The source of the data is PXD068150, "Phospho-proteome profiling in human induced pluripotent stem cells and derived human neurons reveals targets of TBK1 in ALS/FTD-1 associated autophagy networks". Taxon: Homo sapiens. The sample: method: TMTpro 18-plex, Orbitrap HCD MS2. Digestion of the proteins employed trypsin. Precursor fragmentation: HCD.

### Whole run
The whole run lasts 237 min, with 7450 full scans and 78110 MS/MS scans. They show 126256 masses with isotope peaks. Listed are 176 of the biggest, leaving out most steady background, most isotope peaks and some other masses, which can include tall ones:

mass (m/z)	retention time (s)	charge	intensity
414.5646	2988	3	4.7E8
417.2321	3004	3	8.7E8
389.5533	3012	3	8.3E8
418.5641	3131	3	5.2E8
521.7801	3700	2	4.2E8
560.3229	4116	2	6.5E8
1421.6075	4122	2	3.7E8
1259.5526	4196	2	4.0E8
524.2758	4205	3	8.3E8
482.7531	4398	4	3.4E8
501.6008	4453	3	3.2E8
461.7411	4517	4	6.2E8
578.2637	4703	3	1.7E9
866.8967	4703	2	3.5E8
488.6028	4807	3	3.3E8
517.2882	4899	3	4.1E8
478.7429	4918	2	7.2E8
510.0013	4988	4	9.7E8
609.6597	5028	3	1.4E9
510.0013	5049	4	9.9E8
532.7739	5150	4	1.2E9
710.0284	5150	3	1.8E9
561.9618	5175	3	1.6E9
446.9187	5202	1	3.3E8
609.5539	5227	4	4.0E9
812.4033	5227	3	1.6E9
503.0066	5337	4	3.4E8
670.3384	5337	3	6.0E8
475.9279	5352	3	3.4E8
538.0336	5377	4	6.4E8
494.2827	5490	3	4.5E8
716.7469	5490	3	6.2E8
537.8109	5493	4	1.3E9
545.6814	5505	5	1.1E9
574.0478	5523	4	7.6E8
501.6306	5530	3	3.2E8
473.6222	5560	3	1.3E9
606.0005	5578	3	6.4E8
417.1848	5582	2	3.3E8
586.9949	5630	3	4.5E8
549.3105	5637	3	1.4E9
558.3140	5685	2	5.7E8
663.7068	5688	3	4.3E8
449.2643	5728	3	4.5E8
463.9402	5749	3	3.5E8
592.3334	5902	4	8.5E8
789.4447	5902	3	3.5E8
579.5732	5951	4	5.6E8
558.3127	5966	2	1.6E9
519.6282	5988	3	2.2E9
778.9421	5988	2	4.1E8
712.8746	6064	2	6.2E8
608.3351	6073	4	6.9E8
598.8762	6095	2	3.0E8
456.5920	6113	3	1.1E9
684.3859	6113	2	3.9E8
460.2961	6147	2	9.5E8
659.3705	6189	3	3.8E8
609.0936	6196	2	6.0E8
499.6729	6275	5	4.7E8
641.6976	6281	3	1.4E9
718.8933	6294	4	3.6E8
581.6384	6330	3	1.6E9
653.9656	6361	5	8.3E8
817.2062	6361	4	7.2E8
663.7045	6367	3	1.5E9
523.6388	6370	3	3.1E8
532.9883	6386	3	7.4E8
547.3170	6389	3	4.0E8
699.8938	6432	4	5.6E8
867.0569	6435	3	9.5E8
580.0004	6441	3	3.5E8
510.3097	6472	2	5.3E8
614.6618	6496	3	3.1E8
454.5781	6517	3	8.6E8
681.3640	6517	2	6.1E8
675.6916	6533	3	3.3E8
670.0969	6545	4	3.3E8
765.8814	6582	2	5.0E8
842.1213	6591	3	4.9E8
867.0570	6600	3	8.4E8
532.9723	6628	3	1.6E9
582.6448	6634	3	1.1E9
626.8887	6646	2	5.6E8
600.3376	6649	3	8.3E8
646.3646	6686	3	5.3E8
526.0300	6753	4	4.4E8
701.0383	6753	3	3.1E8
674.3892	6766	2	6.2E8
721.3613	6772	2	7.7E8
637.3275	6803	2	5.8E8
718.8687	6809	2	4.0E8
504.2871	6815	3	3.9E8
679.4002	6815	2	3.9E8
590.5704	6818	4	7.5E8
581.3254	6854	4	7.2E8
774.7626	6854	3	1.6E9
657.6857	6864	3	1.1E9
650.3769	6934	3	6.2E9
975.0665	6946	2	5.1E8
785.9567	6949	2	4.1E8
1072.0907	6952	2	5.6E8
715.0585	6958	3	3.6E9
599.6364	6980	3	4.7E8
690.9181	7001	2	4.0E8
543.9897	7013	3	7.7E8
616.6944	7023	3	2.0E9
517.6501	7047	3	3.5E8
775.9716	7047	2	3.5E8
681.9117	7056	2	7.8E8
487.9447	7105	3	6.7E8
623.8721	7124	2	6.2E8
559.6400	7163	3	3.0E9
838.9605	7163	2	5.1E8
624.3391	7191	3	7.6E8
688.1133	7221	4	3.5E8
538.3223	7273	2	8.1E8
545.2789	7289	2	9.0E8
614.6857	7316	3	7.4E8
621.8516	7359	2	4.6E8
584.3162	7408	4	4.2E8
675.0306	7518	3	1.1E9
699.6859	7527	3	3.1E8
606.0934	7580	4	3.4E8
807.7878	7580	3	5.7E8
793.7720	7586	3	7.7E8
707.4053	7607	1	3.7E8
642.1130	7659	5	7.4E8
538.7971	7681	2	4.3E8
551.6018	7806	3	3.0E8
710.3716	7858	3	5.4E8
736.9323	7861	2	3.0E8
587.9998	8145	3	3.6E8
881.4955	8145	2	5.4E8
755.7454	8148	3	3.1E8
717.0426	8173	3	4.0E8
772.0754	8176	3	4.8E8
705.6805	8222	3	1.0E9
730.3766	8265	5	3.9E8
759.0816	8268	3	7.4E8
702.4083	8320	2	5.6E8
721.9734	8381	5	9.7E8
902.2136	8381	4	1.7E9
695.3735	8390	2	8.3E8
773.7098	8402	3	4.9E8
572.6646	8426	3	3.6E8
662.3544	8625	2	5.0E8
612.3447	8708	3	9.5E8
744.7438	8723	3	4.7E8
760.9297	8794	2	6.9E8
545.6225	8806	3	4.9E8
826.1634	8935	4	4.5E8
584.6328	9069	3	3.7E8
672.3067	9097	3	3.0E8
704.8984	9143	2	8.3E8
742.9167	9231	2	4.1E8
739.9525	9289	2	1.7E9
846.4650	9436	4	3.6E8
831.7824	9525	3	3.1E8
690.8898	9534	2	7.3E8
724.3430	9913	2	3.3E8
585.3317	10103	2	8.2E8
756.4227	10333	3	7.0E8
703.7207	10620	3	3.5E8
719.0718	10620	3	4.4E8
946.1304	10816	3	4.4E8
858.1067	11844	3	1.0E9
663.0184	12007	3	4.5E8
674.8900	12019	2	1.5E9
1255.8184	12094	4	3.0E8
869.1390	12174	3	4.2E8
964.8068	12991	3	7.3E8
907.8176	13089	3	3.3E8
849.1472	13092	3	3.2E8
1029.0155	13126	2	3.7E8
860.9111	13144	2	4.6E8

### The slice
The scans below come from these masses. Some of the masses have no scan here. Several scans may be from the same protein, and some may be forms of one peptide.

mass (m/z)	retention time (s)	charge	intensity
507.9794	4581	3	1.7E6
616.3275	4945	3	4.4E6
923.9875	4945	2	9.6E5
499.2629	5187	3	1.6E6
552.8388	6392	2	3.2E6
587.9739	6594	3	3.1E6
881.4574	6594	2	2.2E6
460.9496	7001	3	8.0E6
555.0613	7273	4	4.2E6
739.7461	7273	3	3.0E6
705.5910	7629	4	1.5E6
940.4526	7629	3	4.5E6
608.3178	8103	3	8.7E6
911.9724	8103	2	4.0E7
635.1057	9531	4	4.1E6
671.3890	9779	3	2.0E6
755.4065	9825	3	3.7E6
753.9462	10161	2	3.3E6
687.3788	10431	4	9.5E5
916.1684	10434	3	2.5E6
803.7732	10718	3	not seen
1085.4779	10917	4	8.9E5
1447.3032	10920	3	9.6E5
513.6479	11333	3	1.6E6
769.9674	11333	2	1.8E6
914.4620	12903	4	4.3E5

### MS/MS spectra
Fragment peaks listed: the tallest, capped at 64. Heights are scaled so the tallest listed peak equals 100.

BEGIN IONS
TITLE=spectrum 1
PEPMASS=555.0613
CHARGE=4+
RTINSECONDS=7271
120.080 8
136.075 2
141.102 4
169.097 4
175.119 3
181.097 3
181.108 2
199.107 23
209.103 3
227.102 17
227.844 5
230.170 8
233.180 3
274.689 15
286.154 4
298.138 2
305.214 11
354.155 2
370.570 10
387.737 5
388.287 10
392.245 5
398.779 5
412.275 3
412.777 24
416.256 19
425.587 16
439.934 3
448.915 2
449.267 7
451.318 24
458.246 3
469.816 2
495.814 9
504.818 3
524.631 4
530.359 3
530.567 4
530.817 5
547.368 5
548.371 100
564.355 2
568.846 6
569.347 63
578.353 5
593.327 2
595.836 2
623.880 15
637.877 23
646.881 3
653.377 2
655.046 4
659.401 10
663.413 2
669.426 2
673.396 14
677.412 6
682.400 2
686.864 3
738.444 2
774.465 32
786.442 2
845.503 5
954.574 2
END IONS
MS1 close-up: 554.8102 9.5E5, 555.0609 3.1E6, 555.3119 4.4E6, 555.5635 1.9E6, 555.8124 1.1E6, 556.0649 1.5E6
Assignments: 451.318 -> y1, 548.371 -> y2, 274.689 -> y2 2+, 677.412 -> y3, 774.465 -> y4, 387.737 -> y4 2+, 845.503 -> y5, 392.245 -> b1, 412.777 -> b2 2+, 686.864 -> b6 2+, 458.246 -> b6 3+, 530.359 -> y2-H2O, 659.401 -> y3-H2O, 495.814 -> b4-H3PO4 2+, 569.347 -> b5-H3PO4 2+, 637.877 -> b6-H3PO4 2+, 673.396 -> b7-H3PO4 2+, 786.442 -> b9-H3PO4 2+, 530.567 -> precursor-H3PO4 4+, 141.102 -> AP-CO internal, 169.097 -> AP internal, 181.108 -> HA-CO internal, 199.107 -> PE-CO internal, 209.103 -> HA internal, 227.102 -> PE internal, 298.138 -> APE internal, 120.080 -> imm(F), 305.214 -> whole tag, 530.817 -> precursor-H3PO4 4+ 13C
Plausible peptides:
  (+304.21)-SK(+304.21)PS(+79.97)FHAPEPK(+304.21), very strong, 99%

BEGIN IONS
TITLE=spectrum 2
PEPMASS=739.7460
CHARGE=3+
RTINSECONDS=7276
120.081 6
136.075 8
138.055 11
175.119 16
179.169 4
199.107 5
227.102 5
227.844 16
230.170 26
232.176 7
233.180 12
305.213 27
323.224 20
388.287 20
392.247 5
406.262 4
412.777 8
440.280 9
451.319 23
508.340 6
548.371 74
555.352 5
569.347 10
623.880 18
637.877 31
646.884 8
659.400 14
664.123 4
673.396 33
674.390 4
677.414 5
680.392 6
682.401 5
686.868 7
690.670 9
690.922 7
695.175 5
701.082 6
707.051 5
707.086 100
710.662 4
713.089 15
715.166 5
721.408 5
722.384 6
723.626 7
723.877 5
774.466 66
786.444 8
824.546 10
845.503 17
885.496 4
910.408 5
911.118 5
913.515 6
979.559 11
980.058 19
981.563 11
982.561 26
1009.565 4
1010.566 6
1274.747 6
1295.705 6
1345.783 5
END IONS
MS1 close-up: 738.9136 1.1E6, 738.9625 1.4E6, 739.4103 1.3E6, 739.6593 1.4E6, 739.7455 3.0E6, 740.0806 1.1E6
The same neutral mass as scan 1, in a different charge state and at about the same time. The peaks in common include scan 1's b1, b2 2+, b6 2+, y1, y2, y3, y4 and y5.
Assignments: 451.319 -> y1, 548.371 -> y2, 677.414 -> y3, 774.466 -> y4, 845.503 -> y5, 982.561 -> y6, 392.247 -> b1, 824.546 -> b2, 412.777 -> b2 2+, 686.868 -> b6 2+, 722.384 -> b7 2+, 659.400 -> y3-H2O, 1295.705 -> y9-H3PO4, 569.347 -> b5-H3PO4 2+, 1274.747 -> b6-H3PO4, 637.877 -> b6-H3PO4 2+, 1345.783 -> b7-H3PO4, 673.396 -> b7-H3PO4 2+, 786.444 -> b9-H3PO4 2+, 707.086 -> precursor-H3PO4 3+, 199.107 -> PE-CO internal, 227.102 -> PE internal, 120.081 -> imm(F), 305.213 -> whole tag
Plausible peptides:
  (+304.21)-SK(+304.21)PS(+79.97)FHAPEPK(+304.21), very strong, 99%

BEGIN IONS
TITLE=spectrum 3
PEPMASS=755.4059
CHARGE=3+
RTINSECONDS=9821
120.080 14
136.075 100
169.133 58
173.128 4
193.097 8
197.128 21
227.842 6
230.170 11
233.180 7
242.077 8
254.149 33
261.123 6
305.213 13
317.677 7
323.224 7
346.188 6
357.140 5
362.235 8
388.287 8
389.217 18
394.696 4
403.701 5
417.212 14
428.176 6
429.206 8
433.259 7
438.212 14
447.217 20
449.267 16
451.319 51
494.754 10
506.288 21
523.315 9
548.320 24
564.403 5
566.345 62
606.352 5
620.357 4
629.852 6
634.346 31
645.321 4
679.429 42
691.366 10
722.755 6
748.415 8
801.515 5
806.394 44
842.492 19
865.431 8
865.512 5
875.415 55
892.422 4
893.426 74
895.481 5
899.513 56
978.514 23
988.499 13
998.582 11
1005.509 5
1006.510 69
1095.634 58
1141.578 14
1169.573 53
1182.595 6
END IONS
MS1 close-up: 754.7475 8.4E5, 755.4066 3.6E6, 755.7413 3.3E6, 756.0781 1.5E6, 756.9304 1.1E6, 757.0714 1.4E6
Assignments: 451.319 -> y1, 566.345 -> y2, 679.429 -> y3, 842.492 -> y4, 899.513 -> y5, 998.582 -> y6, 1095.634 -> y7, 548.320 -> y7 2+, 629.852 -> y8 2+, 362.235 -> b1, 449.267 -> b2, 506.288 -> b3, 634.346 -> b4, 691.366 -> b5, 806.394 -> b6, 893.426 -> b7, 1006.510 -> b8, 1169.573 -> b9, 875.415 -> b7-H2O, 988.499 -> b8-H2O, 606.352 -> a4, 865.431 -> a7, 978.514 -> a8, 1141.578 -> a9, 169.133 -> PV-CO internal, 197.128 -> PV internal, 254.149 -> PVG internal, 261.123 -> YP internal, 417.212 -> YPVG internal, 645.321 -> PVGYLD internal, 136.075 -> imm(Y), 305.213 -> whole tag
Plausible peptides:
  (+304.21)-GSGQGDSLYPVGYLDK(+304.21), very strong, 99%

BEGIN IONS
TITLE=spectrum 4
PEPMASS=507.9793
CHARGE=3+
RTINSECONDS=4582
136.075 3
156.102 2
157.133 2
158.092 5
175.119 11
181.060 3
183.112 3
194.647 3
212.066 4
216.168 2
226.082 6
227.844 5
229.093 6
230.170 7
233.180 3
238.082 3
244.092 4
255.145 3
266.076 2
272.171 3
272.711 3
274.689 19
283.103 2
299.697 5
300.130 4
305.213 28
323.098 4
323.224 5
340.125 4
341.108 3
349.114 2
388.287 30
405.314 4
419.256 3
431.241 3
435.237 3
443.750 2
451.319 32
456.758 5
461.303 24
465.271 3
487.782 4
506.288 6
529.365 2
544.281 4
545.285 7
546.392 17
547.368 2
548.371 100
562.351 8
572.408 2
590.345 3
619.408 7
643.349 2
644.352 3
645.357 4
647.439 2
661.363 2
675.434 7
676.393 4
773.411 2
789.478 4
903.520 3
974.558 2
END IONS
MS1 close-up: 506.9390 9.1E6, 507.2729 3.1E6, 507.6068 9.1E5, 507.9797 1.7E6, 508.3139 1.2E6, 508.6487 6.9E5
Assignments: 451.319 -> y1, 548.371 -> y2, 274.689 -> y2 2+, 619.408 -> y3, 546.392 -> b2, 675.434 -> b3, 789.478 -> b4, 903.520 -> b5, 974.558 -> b6, 487.782 -> b6 2+, 529.365 -> b2-NH3, 443.750 -> b5-NH3 2+, 647.439 -> a3, 226.082 -> EN-H2O internal, 229.093 -> NN internal, 244.092 -> EN internal, 300.130 -> NNA internal, 562.351 -> K(+304.21)E internal, 676.393 -> K(+304.21)EN internal, 305.213 -> whole tag
Plausible peptides:
  LK(+304.21)ENNAPK(+304.21), very strong, 99%

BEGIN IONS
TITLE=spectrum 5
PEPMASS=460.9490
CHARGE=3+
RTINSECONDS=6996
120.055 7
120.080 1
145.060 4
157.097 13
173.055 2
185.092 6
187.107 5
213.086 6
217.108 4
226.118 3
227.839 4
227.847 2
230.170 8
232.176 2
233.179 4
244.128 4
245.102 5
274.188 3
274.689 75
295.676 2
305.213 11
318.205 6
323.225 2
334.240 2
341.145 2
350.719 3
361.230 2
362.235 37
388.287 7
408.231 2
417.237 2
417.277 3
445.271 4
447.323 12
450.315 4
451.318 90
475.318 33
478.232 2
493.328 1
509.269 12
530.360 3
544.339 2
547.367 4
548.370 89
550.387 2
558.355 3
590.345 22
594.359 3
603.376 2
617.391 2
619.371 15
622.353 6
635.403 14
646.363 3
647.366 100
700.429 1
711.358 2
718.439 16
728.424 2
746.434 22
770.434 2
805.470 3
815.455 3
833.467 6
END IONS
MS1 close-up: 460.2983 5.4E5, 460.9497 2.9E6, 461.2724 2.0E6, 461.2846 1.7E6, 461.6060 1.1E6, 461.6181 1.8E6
Assignments: 451.318 -> y1, 548.370 -> y2, 274.689 -> y2 2+, 619.371 -> b3, 718.439 -> b4, 833.467 -> b5, 530.360 -> y2-H2O, 700.429 -> b4-H2O, 815.455 -> b5-H2O, 805.470 -> a5, 185.092 -> DP-CO internal, 213.086 -> DP internal, 305.213 -> whole tag
Plausible peptides:
  (+304.21)-NSIVDPK(+304.21), weak, 45%

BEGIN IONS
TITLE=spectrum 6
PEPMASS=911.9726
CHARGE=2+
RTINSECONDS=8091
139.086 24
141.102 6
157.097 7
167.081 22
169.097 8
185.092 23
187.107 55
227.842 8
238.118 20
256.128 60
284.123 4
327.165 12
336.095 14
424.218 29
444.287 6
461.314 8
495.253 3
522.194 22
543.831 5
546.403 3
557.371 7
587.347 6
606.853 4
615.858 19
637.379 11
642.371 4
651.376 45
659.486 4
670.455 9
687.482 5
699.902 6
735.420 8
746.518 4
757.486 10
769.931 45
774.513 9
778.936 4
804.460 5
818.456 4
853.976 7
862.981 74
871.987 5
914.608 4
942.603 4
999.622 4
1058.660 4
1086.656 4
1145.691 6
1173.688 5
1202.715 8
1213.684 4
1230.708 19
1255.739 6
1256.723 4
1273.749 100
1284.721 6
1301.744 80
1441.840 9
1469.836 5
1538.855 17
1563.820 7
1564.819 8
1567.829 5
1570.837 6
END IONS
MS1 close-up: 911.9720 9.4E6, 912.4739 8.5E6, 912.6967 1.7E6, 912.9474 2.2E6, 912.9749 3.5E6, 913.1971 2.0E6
Assignments: 187.107 -> y2, 522.194 -> y5, 461.314 -> b1, 687.482 -> b3, 774.513 -> b4, 942.603 -> b6, 999.622 -> b7, 1086.656 -> b8, 543.831 -> b8 2+, 1173.688 -> b9, 587.347 -> b9 2+, 1230.708 -> b10, 615.858 -> b10 2+, 1301.744 -> b11, 651.376 -> b11 2+, 699.902 -> b12 2+, 1469.836 -> b13, 735.420 -> b13 2+, 169.097 -> y2-H2O, 256.128 -> y3-H3PO4, 336.095 -> y3-H2O, 327.165 -> y4-H3PO4, 424.218 -> y5-H3PO4, 495.253 -> y6-H3PO4, 557.371 -> b2-NH3, 670.455 -> b3-NH3, 757.486 -> b4-NH3, 1213.684 -> b10-NH3, 606.853 -> b10-H2O 2+, 1284.721 -> b11-NH3, 642.371 -> b11-H2O 2+, 1538.855 -> b14-H3PO4, 769.931 -> b14-H3PO4 2+, 818.456 -> b15-H3PO4 2+, 546.403 -> a2, 659.486 -> a3, 746.518 -> a4, 914.608 -> a6, 1058.660 -> a8, 1145.691 -> a9, 1202.715 -> a10, 1273.749 -> a11, 1441.840 -> a13, 862.981 -> precursor-H3PO4 2+, 157.097 -> SP-CO internal, 167.081 -> SP-H2O internal, 185.092 -> SP internal
Plausible peptides:
  (+304.21)-RLLSPAGSSGAPAS(+79.97)PA, very strong, 99%

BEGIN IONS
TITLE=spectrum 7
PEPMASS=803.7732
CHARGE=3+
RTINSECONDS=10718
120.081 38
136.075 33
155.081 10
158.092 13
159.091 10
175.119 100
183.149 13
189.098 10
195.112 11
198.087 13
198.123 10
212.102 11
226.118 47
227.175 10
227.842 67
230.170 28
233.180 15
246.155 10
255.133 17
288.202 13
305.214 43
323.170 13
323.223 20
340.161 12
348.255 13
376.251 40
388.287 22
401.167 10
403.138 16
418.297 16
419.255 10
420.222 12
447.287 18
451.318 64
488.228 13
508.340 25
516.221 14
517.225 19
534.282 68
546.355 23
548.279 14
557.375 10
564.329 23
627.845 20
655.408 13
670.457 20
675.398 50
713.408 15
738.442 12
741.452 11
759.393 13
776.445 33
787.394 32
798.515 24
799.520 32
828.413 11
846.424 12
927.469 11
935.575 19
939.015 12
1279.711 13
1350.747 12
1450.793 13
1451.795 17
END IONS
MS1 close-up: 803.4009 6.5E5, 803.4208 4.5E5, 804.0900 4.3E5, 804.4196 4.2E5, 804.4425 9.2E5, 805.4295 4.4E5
Assignments: 175.119 -> y1, 246.155 -> y2, 557.375 -> y5, 670.457 -> y6, 798.515 -> y7, 935.575 -> y8, 1450.793 -> y13, 419.255 -> b1, 534.282 -> b2, 759.393 -> b4, 846.424 -> b5, 158.092 -> y1-NH3, 828.413 -> b5-H2O, 305.214 -> whole tag, 1451.795 -> y13 13C
Plausible peptides:
  (+304.21)-NDPQSITADDLHQLLVVAR, very strong, 99%

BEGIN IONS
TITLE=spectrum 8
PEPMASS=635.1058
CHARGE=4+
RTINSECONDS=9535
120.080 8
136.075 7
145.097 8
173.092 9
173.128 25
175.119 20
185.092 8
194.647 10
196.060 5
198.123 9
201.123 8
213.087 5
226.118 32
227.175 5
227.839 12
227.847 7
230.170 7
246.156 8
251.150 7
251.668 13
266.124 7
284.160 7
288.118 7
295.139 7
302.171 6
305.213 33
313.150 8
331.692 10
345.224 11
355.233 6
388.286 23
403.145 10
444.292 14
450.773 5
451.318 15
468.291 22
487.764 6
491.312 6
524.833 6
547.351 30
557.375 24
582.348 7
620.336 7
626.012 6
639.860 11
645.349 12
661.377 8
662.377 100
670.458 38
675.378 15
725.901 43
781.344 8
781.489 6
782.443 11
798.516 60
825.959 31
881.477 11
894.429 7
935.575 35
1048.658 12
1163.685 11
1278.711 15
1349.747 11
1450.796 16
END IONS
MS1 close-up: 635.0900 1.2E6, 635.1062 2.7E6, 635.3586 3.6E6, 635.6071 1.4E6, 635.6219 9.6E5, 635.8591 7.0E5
Compared with scan 7, this peptide measures about 128.10 Da heavier. Recurring here: scan 7's y1, y2, y5, y6, y7, y8 and y13. Moved by the same mass: scan 7's b1 to 547.351 (b2 here), b2 to 662.377 (b3 here).
Assignments: 175.119 -> y1, 246.156 -> y2, 345.224 -> y3, 444.292 -> y4, 557.375 -> y5, 670.458 -> y6, 798.516 -> y7, 935.575 -> y8, 468.291 -> y8 2+, 1048.658 -> y9, 524.833 -> y9 2+, 1163.685 -> y10, 582.348 -> y10 2+, 1278.711 -> y11, 639.860 -> y11 2+, 1349.747 -> y12, 675.378 -> y12 2+, 1450.796 -> y13, 725.901 -> y13 2+, 782.443 -> y14 2+, 825.959 -> y15 2+, 626.012 -> y17 3+, 547.351 -> b2, 662.377 -> b3, 331.692 -> b3 2+, 487.764 -> b6 2+, 781.489 -> y7-NH3, 881.477 -> y16-NH3 2+, 645.349 -> b3-NH3, 145.097 -> TA-CO internal, 173.092 -> TA internal, 173.128 -> SI-CO internal, 185.092 -> DP-CO internal, 198.123 -> PQ-CO internal, 201.123 -> SI internal, 213.087 -> DP internal, 226.118 -> PQ internal, 227.175 -> LL internal, 251.150 -> LH internal, 266.124 -> HQ internal, 284.160 -> SIT-H2O internal, 288.118 -> TAD internal, 295.139 -> PQS-H2O internal, 302.171 -> SIT internal, 313.150 -> PQS internal, 355.233 -> QLL internal, 403.145 -> TADD internal, 305.213 -> whole tag
Plausible peptides:
  K(+304.21)NDPQSITADDLHQLLVVAR, very strong, 98%

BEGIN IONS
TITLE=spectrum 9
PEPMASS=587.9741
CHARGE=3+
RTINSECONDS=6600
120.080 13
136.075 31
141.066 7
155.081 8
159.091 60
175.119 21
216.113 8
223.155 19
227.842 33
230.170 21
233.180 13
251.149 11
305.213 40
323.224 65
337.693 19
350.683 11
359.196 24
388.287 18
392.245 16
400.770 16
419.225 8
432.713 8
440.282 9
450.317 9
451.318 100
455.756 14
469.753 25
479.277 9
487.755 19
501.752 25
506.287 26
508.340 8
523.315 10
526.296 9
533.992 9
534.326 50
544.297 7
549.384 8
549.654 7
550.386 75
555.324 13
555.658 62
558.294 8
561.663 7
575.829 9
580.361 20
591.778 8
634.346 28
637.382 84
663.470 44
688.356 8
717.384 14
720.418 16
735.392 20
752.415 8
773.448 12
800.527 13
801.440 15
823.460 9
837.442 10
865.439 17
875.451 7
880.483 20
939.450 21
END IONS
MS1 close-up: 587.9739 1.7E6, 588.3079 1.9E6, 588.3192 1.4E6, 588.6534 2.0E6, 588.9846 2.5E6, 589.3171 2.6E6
Assignments: 451.318 -> y1, 580.361 -> y2, 637.382 -> y3, 823.460 -> y4, 880.483 -> y5, 392.245 -> b1, 506.287 -> b2, 634.346 -> b3, 735.392 -> b4, 939.450 -> b6, 717.384 -> b4-H2O, 875.451 -> b6-CH4SO, 159.091 -> imm(W), 305.213 -> whole tag
Plausible peptides:
  (+304.21)-SNQTM(+15.99)GWGEK(+304.21), very strong, 99%

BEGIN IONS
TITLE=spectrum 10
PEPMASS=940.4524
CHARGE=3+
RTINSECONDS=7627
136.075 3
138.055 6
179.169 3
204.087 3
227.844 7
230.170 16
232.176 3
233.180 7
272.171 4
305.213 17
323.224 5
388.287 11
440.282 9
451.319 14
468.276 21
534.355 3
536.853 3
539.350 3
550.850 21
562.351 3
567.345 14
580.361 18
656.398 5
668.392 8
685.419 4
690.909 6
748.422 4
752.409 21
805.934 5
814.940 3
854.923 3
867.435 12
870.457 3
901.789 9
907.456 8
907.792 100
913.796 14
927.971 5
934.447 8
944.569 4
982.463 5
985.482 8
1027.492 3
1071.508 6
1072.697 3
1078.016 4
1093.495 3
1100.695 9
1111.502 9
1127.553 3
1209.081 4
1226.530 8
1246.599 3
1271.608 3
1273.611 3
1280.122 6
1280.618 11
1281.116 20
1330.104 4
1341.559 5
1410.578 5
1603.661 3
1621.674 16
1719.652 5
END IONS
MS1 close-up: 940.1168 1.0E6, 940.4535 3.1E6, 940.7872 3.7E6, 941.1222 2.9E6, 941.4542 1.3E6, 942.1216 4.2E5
Assignments: 451.319 -> y1, 580.361 -> y2, 752.409 -> y4, 867.435 -> y5, 982.463 -> y6, 1111.502 -> y7, 1226.530 -> y8, 1341.559 -> y9, 1719.652 -> y12, 468.276 -> b1, 567.345 -> b2, 668.392 -> b3, 1100.695 -> b4, 550.850 -> b4 2+, 656.398 -> b6 2+, 854.923 -> b9 2+, 562.351 -> y2-H2O, 1093.495 -> y7-H2O, 1410.578 -> y10-H3PO4, 1621.674 -> y12-H3PO4, 1027.492 -> y13-H3PO4 2+, 1078.016 -> y14-H3PO4 2+, 1127.553 -> y15-H3PO4 2+, 690.909 -> b7-H3PO4 2+, 748.422 -> b8-H3PO4 2+, 805.934 -> b9-H3PO4 2+, 870.457 -> b10-H3PO4 2+, 927.971 -> b11-H3PO4 2+, 985.482 -> b12-H3PO4 2+, 1071.508 -> b14-H3PO4 2+, 440.282 -> a1, 539.350 -> a2, 1072.697 -> a4, 907.792 -> precursor-H3PO4 3+, 934.447 -> precursor-H2O 3+, 534.355 -> TK(+304.21) internal, 136.075 -> imm(Y), 305.213 -> whole tag
Plausible peptides:
  (+304.21)-YVTK(+304.21)PNS(+79.97)DDEDDGDEK(+304.21), very strong, 99%

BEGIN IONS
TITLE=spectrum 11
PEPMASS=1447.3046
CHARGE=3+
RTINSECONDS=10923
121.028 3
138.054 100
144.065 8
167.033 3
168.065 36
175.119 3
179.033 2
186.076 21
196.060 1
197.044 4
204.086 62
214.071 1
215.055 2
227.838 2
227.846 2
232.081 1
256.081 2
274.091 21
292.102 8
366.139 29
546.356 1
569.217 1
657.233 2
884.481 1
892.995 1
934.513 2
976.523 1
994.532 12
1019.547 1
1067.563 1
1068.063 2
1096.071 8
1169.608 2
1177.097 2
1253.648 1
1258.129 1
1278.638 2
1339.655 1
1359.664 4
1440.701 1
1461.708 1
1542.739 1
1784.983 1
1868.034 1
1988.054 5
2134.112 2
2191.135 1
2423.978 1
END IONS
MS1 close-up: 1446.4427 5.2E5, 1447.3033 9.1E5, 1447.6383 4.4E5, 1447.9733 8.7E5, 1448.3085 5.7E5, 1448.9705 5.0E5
Assignments: 175.119 -> y1, 1019.547 -> y10, 1253.648 -> y12, 1169.608 -> b9, 994.532 -> b7-NH3, 138.054 -> HexNAc fragment, 144.065 -> HexNAc fragment, 168.065 -> HexNAc-2H2O, 186.076 -> HexNAc-H2O, 204.086 -> HexNAc, 274.091 -> NeuAc-H2O, 292.102 -> NeuAc, 366.139 -> HexHexNAc, 657.233 -> HexHexNAcNeuAc, 892.995 -> Y0 2+, 1067.563 -> Y1+Fuc 2+, 1096.071 -> Y2 2+, 1177.097 -> Y3 2+, 1258.129 -> Y4 2+, 1784.983 -> Y0, 1988.054 -> Y1, 2134.112 -> Y1+Fuc, 2191.135 -> Y2, 1068.063 -> Y1+Fuc 2+ 13C
Plausible peptides:
  (+304.21)-N(+2553.91)LSFSASGTQLSLR picked at isotope +1, strong, 90%

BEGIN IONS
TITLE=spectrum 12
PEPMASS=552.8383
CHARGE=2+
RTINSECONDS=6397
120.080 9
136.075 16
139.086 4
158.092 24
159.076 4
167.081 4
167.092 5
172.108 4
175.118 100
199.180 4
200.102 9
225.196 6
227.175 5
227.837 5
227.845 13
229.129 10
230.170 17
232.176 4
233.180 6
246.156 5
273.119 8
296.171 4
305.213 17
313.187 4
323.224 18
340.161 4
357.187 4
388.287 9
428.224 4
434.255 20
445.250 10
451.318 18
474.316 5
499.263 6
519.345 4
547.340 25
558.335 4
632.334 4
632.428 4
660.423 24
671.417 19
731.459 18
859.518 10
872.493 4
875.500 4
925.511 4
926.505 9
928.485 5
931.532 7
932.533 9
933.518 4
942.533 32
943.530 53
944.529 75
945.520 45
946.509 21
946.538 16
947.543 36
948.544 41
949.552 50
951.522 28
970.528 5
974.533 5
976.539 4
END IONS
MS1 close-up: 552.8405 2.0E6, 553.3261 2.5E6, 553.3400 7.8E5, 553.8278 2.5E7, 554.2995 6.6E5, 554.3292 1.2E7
Assignments: 175.118 -> y1, 246.156 -> y2, 445.250 -> y4, 558.335 -> y5, 671.417 -> y6, 434.255 -> b1, 547.340 -> b2, 660.423 -> b3, 731.459 -> b4, 859.518 -> b5, 158.092 -> y1-NH3, 229.129 -> y2-NH3, 357.187 -> y3-NH3, 428.224 -> y4-NH3, 519.345 -> a2, 632.428 -> a3, 313.187 -> IAQ internal, 305.213 -> whole tag
Plausible peptides:
  (+304.21)-ELIAQAR, very strong, 99%

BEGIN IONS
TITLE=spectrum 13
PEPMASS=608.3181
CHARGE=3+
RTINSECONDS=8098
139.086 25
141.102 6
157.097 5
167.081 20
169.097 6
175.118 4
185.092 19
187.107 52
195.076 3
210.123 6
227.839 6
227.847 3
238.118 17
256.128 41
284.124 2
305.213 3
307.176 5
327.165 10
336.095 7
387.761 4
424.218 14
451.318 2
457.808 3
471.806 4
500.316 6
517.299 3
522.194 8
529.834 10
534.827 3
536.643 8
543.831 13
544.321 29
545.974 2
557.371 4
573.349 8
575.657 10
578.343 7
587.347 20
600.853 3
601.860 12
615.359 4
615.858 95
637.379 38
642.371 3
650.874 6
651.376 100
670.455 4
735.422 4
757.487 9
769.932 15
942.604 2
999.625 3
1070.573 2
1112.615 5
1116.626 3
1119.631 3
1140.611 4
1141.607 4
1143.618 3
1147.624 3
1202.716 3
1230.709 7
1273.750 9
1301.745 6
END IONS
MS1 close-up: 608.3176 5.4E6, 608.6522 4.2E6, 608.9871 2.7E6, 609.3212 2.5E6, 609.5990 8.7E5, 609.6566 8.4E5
The same neutral mass as scan 6, at another charge and at about the same time. Shared peaks include that scan's b9 2+, b10, b10 2+, b11, b11 2+, b13 2+, y2 and y5.
Assignments: 187.107 -> y2, 522.194 -> y5, 387.761 -> b4 2+, 942.604 -> b6, 471.806 -> b6 2+, 999.625 -> b7, 500.316 -> b7 2+, 543.831 -> b8 2+, 587.347 -> b9 2+, 1230.709 -> b10, 615.858 -> b10 2+, 1301.745 -> b11, 651.376 -> b11 2+, 735.422 -> b13 2+, 169.097 -> y2-H2O, 256.128 -> y3-H3PO4, 336.095 -> y3-H2O, 327.165 -> y4-H3PO4, 424.218 -> y5-H3PO4, 557.371 -> b2-NH3, 670.455 -> b3-NH3, 757.487 -> b4-NH3, 534.827 -> b8-H2O 2+, 578.343 -> b9-H2O 2+, 642.371 -> b11-H2O 2+, 769.932 -> b14-H3PO4 2+, 1202.716 -> a10, 1273.750 -> a11, 575.657 -> precursor-H3PO4 3+, 157.097 -> SP-CO internal, 167.081 -> SP-H2O internal, 185.092 -> SP internal, 305.213 -> whole tag
Plausible peptides:
  (+304.21)-RLLSPAGSSGAPAS(+79.97)PA, very strong, 99%

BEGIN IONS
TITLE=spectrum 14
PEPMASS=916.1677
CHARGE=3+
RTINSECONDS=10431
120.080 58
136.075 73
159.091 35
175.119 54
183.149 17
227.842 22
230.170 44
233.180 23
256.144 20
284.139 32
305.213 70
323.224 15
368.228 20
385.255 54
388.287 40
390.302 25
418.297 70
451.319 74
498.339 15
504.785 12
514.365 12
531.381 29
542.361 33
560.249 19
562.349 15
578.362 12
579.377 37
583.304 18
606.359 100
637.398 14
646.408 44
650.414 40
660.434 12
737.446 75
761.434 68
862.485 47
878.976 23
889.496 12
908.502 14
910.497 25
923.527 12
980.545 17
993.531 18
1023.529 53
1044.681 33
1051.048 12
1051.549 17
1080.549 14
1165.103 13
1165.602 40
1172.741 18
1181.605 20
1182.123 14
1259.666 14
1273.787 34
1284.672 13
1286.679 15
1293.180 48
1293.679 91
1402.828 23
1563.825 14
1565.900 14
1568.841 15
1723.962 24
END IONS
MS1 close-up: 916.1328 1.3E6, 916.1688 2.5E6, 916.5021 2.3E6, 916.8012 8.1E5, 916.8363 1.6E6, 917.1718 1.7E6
Assignments: 175.119 -> y1, 385.255 -> y3, 498.339 -> y4, 1044.681 -> y7, 1172.741 -> y8, 1273.787 -> y9, 637.398 -> y9 2+, 1402.828 -> y10, 1565.900 -> y11, 1723.962 -> y13, 862.485 -> y13 2+, 993.531 -> y15 2+, 1051.048 -> y16 2+, 1165.103 -> y18 2+, 418.297 -> b1, 531.381 -> b2, 646.408 -> b3, 761.434 -> b4, 908.502 -> b5, 1023.529 -> b6, 1080.549 -> b7, 1181.605 -> b8, 1286.679 -> b18 2+, 368.228 -> y3-NH3, 578.362 -> y8-NH3 2+, 390.302 -> a1, 910.497 -> precursor-NH3 3+, 660.434 -> GGK(+304.21)I internal, 120.080 -> imm(F), 136.075 -> imm(Y), 305.213 -> whole tag, 1051.549 -> y16 2+ 13C
Plausible peptides:
  (+304.21)-LLDDFDGTYETQGGK(+304.21)IPIR, very strong, 99%

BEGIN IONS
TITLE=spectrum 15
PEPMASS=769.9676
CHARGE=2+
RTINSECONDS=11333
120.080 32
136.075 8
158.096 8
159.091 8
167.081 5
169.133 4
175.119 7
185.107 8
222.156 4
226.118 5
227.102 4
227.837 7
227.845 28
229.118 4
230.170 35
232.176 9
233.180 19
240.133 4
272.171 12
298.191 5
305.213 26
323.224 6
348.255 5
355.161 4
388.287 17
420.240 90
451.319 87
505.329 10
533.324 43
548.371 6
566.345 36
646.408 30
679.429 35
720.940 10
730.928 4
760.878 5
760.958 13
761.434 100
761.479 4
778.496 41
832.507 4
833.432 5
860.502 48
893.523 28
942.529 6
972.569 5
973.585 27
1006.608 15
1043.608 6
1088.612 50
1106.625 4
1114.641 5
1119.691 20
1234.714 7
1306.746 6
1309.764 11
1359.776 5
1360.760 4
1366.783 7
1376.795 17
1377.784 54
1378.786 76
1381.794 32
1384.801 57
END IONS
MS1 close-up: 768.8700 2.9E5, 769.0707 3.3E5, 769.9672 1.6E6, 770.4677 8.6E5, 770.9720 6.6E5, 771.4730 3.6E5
Assignments: 451.319 -> y1, 566.345 -> y2, 679.429 -> y3, 778.496 -> y4, 893.523 -> y5, 1006.608 -> y6, 1119.691 -> y7, 420.240 -> b1, 533.324 -> b2, 646.408 -> b3, 761.434 -> b4, 860.502 -> b5, 973.585 -> b6, 1088.612 -> b7, 505.329 -> a2, 832.507 -> a5, 760.958 -> precursor-H2O 2+, 229.118 -> LD internal, 305.213 -> whole tag
Plausible peptides:
  (+304.21)-DILDVLDK(+304.21), very strong, 99%

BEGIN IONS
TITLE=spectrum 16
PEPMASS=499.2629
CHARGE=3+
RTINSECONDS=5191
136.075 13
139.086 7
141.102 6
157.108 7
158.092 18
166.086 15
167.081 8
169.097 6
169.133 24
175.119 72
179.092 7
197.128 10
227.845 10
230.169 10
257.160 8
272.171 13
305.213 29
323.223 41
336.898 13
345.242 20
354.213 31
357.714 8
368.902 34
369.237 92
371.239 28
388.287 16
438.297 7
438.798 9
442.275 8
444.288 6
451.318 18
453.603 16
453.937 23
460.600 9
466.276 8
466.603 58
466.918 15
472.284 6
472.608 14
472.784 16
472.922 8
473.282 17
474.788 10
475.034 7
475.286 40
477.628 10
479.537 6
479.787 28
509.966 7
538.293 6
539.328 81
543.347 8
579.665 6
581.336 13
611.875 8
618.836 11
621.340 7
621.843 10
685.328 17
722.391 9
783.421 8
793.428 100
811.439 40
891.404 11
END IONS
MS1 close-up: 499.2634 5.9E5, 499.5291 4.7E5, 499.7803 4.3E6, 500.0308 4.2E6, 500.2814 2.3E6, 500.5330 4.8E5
Assignments: -
Plausible peptides: none found

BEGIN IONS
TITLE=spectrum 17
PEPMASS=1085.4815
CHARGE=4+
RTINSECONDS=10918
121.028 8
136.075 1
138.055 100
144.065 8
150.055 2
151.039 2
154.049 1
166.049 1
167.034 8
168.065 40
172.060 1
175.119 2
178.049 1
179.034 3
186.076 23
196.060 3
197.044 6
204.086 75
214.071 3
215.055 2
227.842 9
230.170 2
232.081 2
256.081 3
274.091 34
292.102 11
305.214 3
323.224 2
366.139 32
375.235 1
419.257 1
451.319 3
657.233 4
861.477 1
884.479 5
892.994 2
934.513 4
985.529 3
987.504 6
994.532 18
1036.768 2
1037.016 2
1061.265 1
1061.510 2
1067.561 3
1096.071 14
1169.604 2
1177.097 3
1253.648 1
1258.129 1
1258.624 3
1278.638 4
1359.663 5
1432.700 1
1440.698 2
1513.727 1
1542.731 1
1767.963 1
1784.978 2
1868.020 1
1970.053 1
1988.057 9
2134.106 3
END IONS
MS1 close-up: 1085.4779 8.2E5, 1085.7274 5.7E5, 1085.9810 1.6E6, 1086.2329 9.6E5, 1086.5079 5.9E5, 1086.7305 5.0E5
Assignments: 175.119 -> y1, 375.235 -> y3, 861.477 -> y8, 1253.648 -> y12, 419.257 -> b1, 1169.604 -> b9, 138.055 -> HexNAc fragment, 144.065 -> HexNAc fragment, 168.065 -> HexNAc-2H2O, 186.076 -> HexNAc-H2O, 204.086 -> HexNAc, 274.091 -> NeuAc-H2O, 292.102 -> NeuAc, 366.139 -> HexHexNAc, 657.233 -> HexHexNAcNeuAc, 892.994 -> Y0 2+, 1067.561 -> Y1+Fuc 2+, 1096.071 -> Y2 2+, 1177.097 -> Y3 2+, 1258.129 -> Y4 2+, 1784.978 -> Y0, 1988.057 -> Y1, 2134.106 -> Y1+Fuc, 305.214 -> whole tag, 1258.624 -> Y4 2+ 13C
Plausible peptides:
  (+304.21)-N(+2553.91)LSFSASGTQLSLR, strong, 90%

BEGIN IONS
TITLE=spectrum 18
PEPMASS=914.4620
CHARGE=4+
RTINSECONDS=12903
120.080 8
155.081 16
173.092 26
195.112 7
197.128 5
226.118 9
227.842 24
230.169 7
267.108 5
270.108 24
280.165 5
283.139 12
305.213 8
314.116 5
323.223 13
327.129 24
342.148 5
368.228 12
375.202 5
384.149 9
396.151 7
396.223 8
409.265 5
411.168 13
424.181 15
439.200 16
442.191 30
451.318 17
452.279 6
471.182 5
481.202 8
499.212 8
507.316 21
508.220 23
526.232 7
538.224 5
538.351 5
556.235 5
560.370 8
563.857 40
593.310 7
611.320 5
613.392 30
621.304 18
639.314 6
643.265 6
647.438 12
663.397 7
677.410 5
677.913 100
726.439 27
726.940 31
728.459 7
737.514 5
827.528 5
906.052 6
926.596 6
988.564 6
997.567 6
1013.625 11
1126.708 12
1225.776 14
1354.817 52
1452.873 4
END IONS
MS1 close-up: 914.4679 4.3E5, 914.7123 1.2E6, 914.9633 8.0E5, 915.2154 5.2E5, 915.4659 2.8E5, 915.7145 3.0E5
Assignments: -
Plausible peptides: no confident match

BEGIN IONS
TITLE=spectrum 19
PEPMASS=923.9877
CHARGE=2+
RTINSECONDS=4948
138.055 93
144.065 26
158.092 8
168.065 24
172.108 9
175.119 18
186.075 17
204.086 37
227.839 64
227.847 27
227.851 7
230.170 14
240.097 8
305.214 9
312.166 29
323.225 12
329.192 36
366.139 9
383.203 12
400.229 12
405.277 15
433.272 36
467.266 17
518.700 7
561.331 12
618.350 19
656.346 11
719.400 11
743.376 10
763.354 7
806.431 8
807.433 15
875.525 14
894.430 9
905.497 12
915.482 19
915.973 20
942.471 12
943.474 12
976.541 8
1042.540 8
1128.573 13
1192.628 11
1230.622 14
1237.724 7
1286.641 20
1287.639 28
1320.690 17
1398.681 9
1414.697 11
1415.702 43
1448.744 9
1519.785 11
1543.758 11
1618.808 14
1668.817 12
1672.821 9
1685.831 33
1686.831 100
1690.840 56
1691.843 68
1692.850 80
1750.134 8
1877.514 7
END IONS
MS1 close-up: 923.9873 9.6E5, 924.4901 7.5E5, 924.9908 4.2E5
Assignments: 175.119 -> y1, 329.192 -> y3, 400.229 -> y4, 656.346 -> y7, 743.376 -> y8, 942.471 -> y10, 1128.573 -> y12, 1286.641 -> y14, 1414.697 -> y15, 433.272 -> b1, 561.331 -> b2, 618.350 -> b3, 719.400 -> b4, 806.431 -> b5, 905.497 -> b6, 976.541 -> b7, 158.092 -> y1-NH3, 312.166 -> y3-NH3, 383.203 -> y4-NH3, 405.277 -> a1, 305.214 -> whole tag, 943.474 -> y10 13C, 1287.639 -> y14 13C
Plausible peptides:
  (+304.21)-QQGTSVAQSGAQAPGR, very strong, 99%

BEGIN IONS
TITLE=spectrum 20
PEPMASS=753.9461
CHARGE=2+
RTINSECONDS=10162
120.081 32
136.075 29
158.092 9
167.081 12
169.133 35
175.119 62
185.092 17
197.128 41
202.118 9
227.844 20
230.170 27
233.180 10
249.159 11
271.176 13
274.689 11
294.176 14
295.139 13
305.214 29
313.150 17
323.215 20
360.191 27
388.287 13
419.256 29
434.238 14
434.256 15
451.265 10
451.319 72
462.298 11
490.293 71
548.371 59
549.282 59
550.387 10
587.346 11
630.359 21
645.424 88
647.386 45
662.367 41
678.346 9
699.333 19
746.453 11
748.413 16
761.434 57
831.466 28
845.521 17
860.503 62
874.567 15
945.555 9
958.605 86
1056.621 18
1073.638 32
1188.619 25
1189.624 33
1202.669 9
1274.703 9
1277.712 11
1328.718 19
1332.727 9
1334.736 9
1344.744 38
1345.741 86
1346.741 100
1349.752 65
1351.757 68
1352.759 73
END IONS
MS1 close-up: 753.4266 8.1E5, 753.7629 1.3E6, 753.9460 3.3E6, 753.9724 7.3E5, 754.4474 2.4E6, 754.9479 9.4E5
Assignments: 175.119 -> y1, 451.265 -> y3, 647.386 -> y5, 746.453 -> y6, 845.521 -> y7, 958.605 -> y8, 1073.638 -> y9, 434.256 -> b1, 549.282 -> b2, 662.367 -> b3, 761.434 -> b4, 860.503 -> b5, 1056.621 -> b7, 158.092 -> y1-NH3, 271.176 -> y2-NH3, 434.238 -> y3-NH3, 630.359 -> y5-NH3, 360.191 -> PVY internal, 136.075 -> imm(Y), 305.214 -> whole tag
Plausible peptides:
  (+304.21)-EDIVVPVYLR, very strong, 99%
Apparently also in the isolation window: (+304.21)-NAPPFLEDPSQLPPK(+304.21) (3+), giving 451.319 -> y1, 490.293 -> b2, 548.371 -> y2, 587.346 -> b3, 645.424 -> y3, 831.466 -> b5, 1188.619 -> b8

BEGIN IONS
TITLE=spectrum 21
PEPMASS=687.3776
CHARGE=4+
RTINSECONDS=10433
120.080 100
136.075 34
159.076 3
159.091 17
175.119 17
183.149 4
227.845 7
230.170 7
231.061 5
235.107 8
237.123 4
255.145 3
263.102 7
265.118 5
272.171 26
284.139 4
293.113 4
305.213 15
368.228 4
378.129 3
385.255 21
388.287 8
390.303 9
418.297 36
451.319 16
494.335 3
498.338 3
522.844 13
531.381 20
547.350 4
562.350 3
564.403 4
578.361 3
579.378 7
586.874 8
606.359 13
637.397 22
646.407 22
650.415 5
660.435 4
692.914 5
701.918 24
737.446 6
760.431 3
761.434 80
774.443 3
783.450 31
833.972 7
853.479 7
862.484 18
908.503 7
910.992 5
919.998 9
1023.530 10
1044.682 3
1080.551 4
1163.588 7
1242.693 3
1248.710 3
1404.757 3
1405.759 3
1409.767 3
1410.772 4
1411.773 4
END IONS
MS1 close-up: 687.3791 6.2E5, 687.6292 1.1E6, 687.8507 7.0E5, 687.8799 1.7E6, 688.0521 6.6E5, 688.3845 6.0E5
The same neutral mass as scan 14, in a different charge state and at about the same time. The peaks in common include that scan's b6, b7, y1, y3, y4, y7, y9 2+ and y13 2+.
Assignments: 175.119 -> y1, 385.255 -> y3, 498.338 -> y4, 494.335 -> y6 2+, 1044.682 -> y7, 522.844 -> y7 2+, 586.874 -> y8 2+, 637.397 -> y9 2+, 701.918 -> y10 2+, 783.450 -> y11 2+, 833.972 -> y12 2+, 862.484 -> y13 2+, 919.998 -> y14 2+, 418.297 -> b1, 531.381 -> b2, 646.407 -> b3, 761.434 -> b4, 908.503 -> b5, 1023.530 -> b6, 1080.551 -> b7, 368.228 -> y3-NH3, 578.361 -> y8-NH3 2+, 692.914 -> y10-H2O 2+, 774.443 -> y11-H2O 2+, 853.479 -> y13-H2O 2+, 910.992 -> y14-H2O 2+, 1163.588 -> b8-H2O, 390.303 -> a1, 159.076 -> GT internal, 231.061 -> DD internal, 235.107 -> DF-CO internal, 237.123 -> TY-CO internal, 263.102 -> DF internal, 265.118 -> TY internal, 293.113 -> YE internal, 378.129 -> DDF internal, 547.350 -> GGK(+304.21) internal, 660.435 -> GGK(+304.21)I internal, 120.080 -> imm(F), 136.075 -> imm(Y), 305.213 -> whole tag
Plausible peptides:
  (+304.21)-LLDDFDGTYETQGGK(+304.21)IPIR, very strong, 98%

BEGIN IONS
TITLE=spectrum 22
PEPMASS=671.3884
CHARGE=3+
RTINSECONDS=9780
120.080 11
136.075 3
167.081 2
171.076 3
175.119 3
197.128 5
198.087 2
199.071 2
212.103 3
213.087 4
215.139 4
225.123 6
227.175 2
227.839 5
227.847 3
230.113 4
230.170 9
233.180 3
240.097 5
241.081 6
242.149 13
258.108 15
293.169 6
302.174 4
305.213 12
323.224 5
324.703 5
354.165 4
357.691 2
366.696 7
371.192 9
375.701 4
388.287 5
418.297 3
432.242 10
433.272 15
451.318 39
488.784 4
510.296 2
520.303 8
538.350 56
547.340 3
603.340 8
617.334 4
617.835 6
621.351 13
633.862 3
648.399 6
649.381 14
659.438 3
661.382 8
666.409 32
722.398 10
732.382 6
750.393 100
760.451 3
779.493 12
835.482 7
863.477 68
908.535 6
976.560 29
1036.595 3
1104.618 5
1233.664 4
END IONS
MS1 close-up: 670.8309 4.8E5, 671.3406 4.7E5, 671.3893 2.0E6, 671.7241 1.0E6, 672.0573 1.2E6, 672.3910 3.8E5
Assignments: 451.318 -> y1, 538.350 -> y2, 666.409 -> y3, 779.493 -> y4, 908.535 -> y5, 1036.595 -> y6, 433.272 -> b1, 520.303 -> b2, 621.351 -> b3, 750.393 -> b4, 863.477 -> b5, 976.560 -> b6, 1104.618 -> b7, 1233.664 -> b8, 648.399 -> y3-H2O, 649.381 -> y3-NH3, 324.703 -> y3-H2O 2+, 603.340 -> b3-H2O, 732.382 -> b4-H2O, 722.398 -> a4, 835.482 -> a5, 227.175 -> IL internal, 230.113 -> QE-CO internal, 240.097 -> QE-H2O internal, 242.149 -> LQ internal, 258.108 -> QE internal, 371.192 -> LQE internal, 305.213 -> whole tag
Plausible peptides:
  (+304.21)-QSTEILQELQSK(+304.21), very strong, 99%

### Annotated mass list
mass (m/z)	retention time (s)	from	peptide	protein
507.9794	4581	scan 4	LK(+304.21)ENNAPK(+304.21)	MCMBP
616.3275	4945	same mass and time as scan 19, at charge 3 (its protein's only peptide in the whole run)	(+304.21)-QQGTSVAQSGAQAPGR	REPIN1 (rests on one peptide)
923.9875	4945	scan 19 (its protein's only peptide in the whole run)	(+304.21)-QQGTSVAQSGAQAPGR	REPIN1 (rests on one peptide)
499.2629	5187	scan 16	unlabelled	-
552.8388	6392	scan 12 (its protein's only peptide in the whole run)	(+304.21)-ELIAQAR	LAMA5 (rests on one peptide)
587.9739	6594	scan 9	(+304.21)-SNQTM(+15.99)GWGEK(+304.21)	MAP4K4
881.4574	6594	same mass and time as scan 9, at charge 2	(+304.21)-SNQTM(+15.99)GWGEK(+304.21)	MAP4K4
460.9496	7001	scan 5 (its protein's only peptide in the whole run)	(+304.21)-NSIVDPK(+304.21) (only a guess)	PLCD1, if the peptide is right (rests on one peptide)
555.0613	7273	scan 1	(+304.21)-SK(+304.21)PS(+79.97)FHAPEPK(+304.21)	MAP4K4
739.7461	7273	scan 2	(+304.21)-SK(+304.21)PS(+79.97)FHAPEPK(+304.21)	MAP4K4
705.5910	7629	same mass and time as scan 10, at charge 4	(+304.21)-YVTK(+304.21)PNS(+79.97)DDEDDGDEK(+304.21)	USP11
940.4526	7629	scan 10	(+304.21)-YVTK(+304.21)PNS(+79.97)DDEDDGDEK(+304.21)	USP11
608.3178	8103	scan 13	(+304.21)-RLLSPAGSSGAPAS(+79.97)PA	USP11
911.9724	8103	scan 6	(+304.21)-RLLSPAGSSGAPAS(+79.97)PA	USP11
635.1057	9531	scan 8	K(+304.21)NDPQSITADDLHQLLVVAR	MCMBP
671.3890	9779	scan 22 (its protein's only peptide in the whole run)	(+304.21)-QSTEILQELQSK(+304.21)	SH3GL3 (rests on one peptide)
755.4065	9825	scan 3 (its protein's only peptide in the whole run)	(+304.21)-GSGQGDSLYPVGYLDK(+304.21)	EMC4 (rests on one peptide)
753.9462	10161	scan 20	(+304.21)-EDIVVPVYLR	USP11
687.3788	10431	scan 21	(+304.21)-LLDDFDGTYETQGGK(+304.21)IPIR	EPHA1
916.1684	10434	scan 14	(+304.21)-LLDDFDGTYETQGGK(+304.21)IPIR	EPHA1
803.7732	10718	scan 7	(+304.21)-NDPQSITADDLHQLLVVAR	MCMBP
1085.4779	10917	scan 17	(+304.21)-N(+2553.91)LSFSASGTQLSLR	EPHA1
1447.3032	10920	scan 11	(+304.21)-N(+2553.91)LSFSASGTQLSLR picked at isotope +1	EPHA1
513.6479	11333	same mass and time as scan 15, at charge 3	(+304.21)-DILDVLDK(+304.21)	YWHAE
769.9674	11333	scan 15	(+304.21)-DILDVLDK(+304.21)	YWHAE
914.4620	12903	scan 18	unlabelled	-

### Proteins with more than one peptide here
- Scans 1, 2 and 9: 2 peptides of Mitogen-activated protein kinase kinase kinase kinase 4 (MAP4K4, O95819). These scans cover residues 547-557 and 1170-1179 of its 1239 residues.
- Scans 4, 7 and 8: 3 peptides of Mini-chromosome maintenance complex-binding protein (MCMBP, Q9BTE3). These scans cover residues 40-47 and 582-601 of its 642 residues.
- Scans 6, 10, 13 and 20: 3 peptides of Ubiquitin carboxyl-terminal hydrolase 11 (USP11, P51784). These scans cover residues 586-595, 642-657 and 935-950 of its 963 residues.
- Scans 11, 14, 17 and 21: 2 peptides of Ephrin type-A receptor 1 (EPHA1, P21709). These scans cover residues 338-351 and 773-791 of its 976 residues.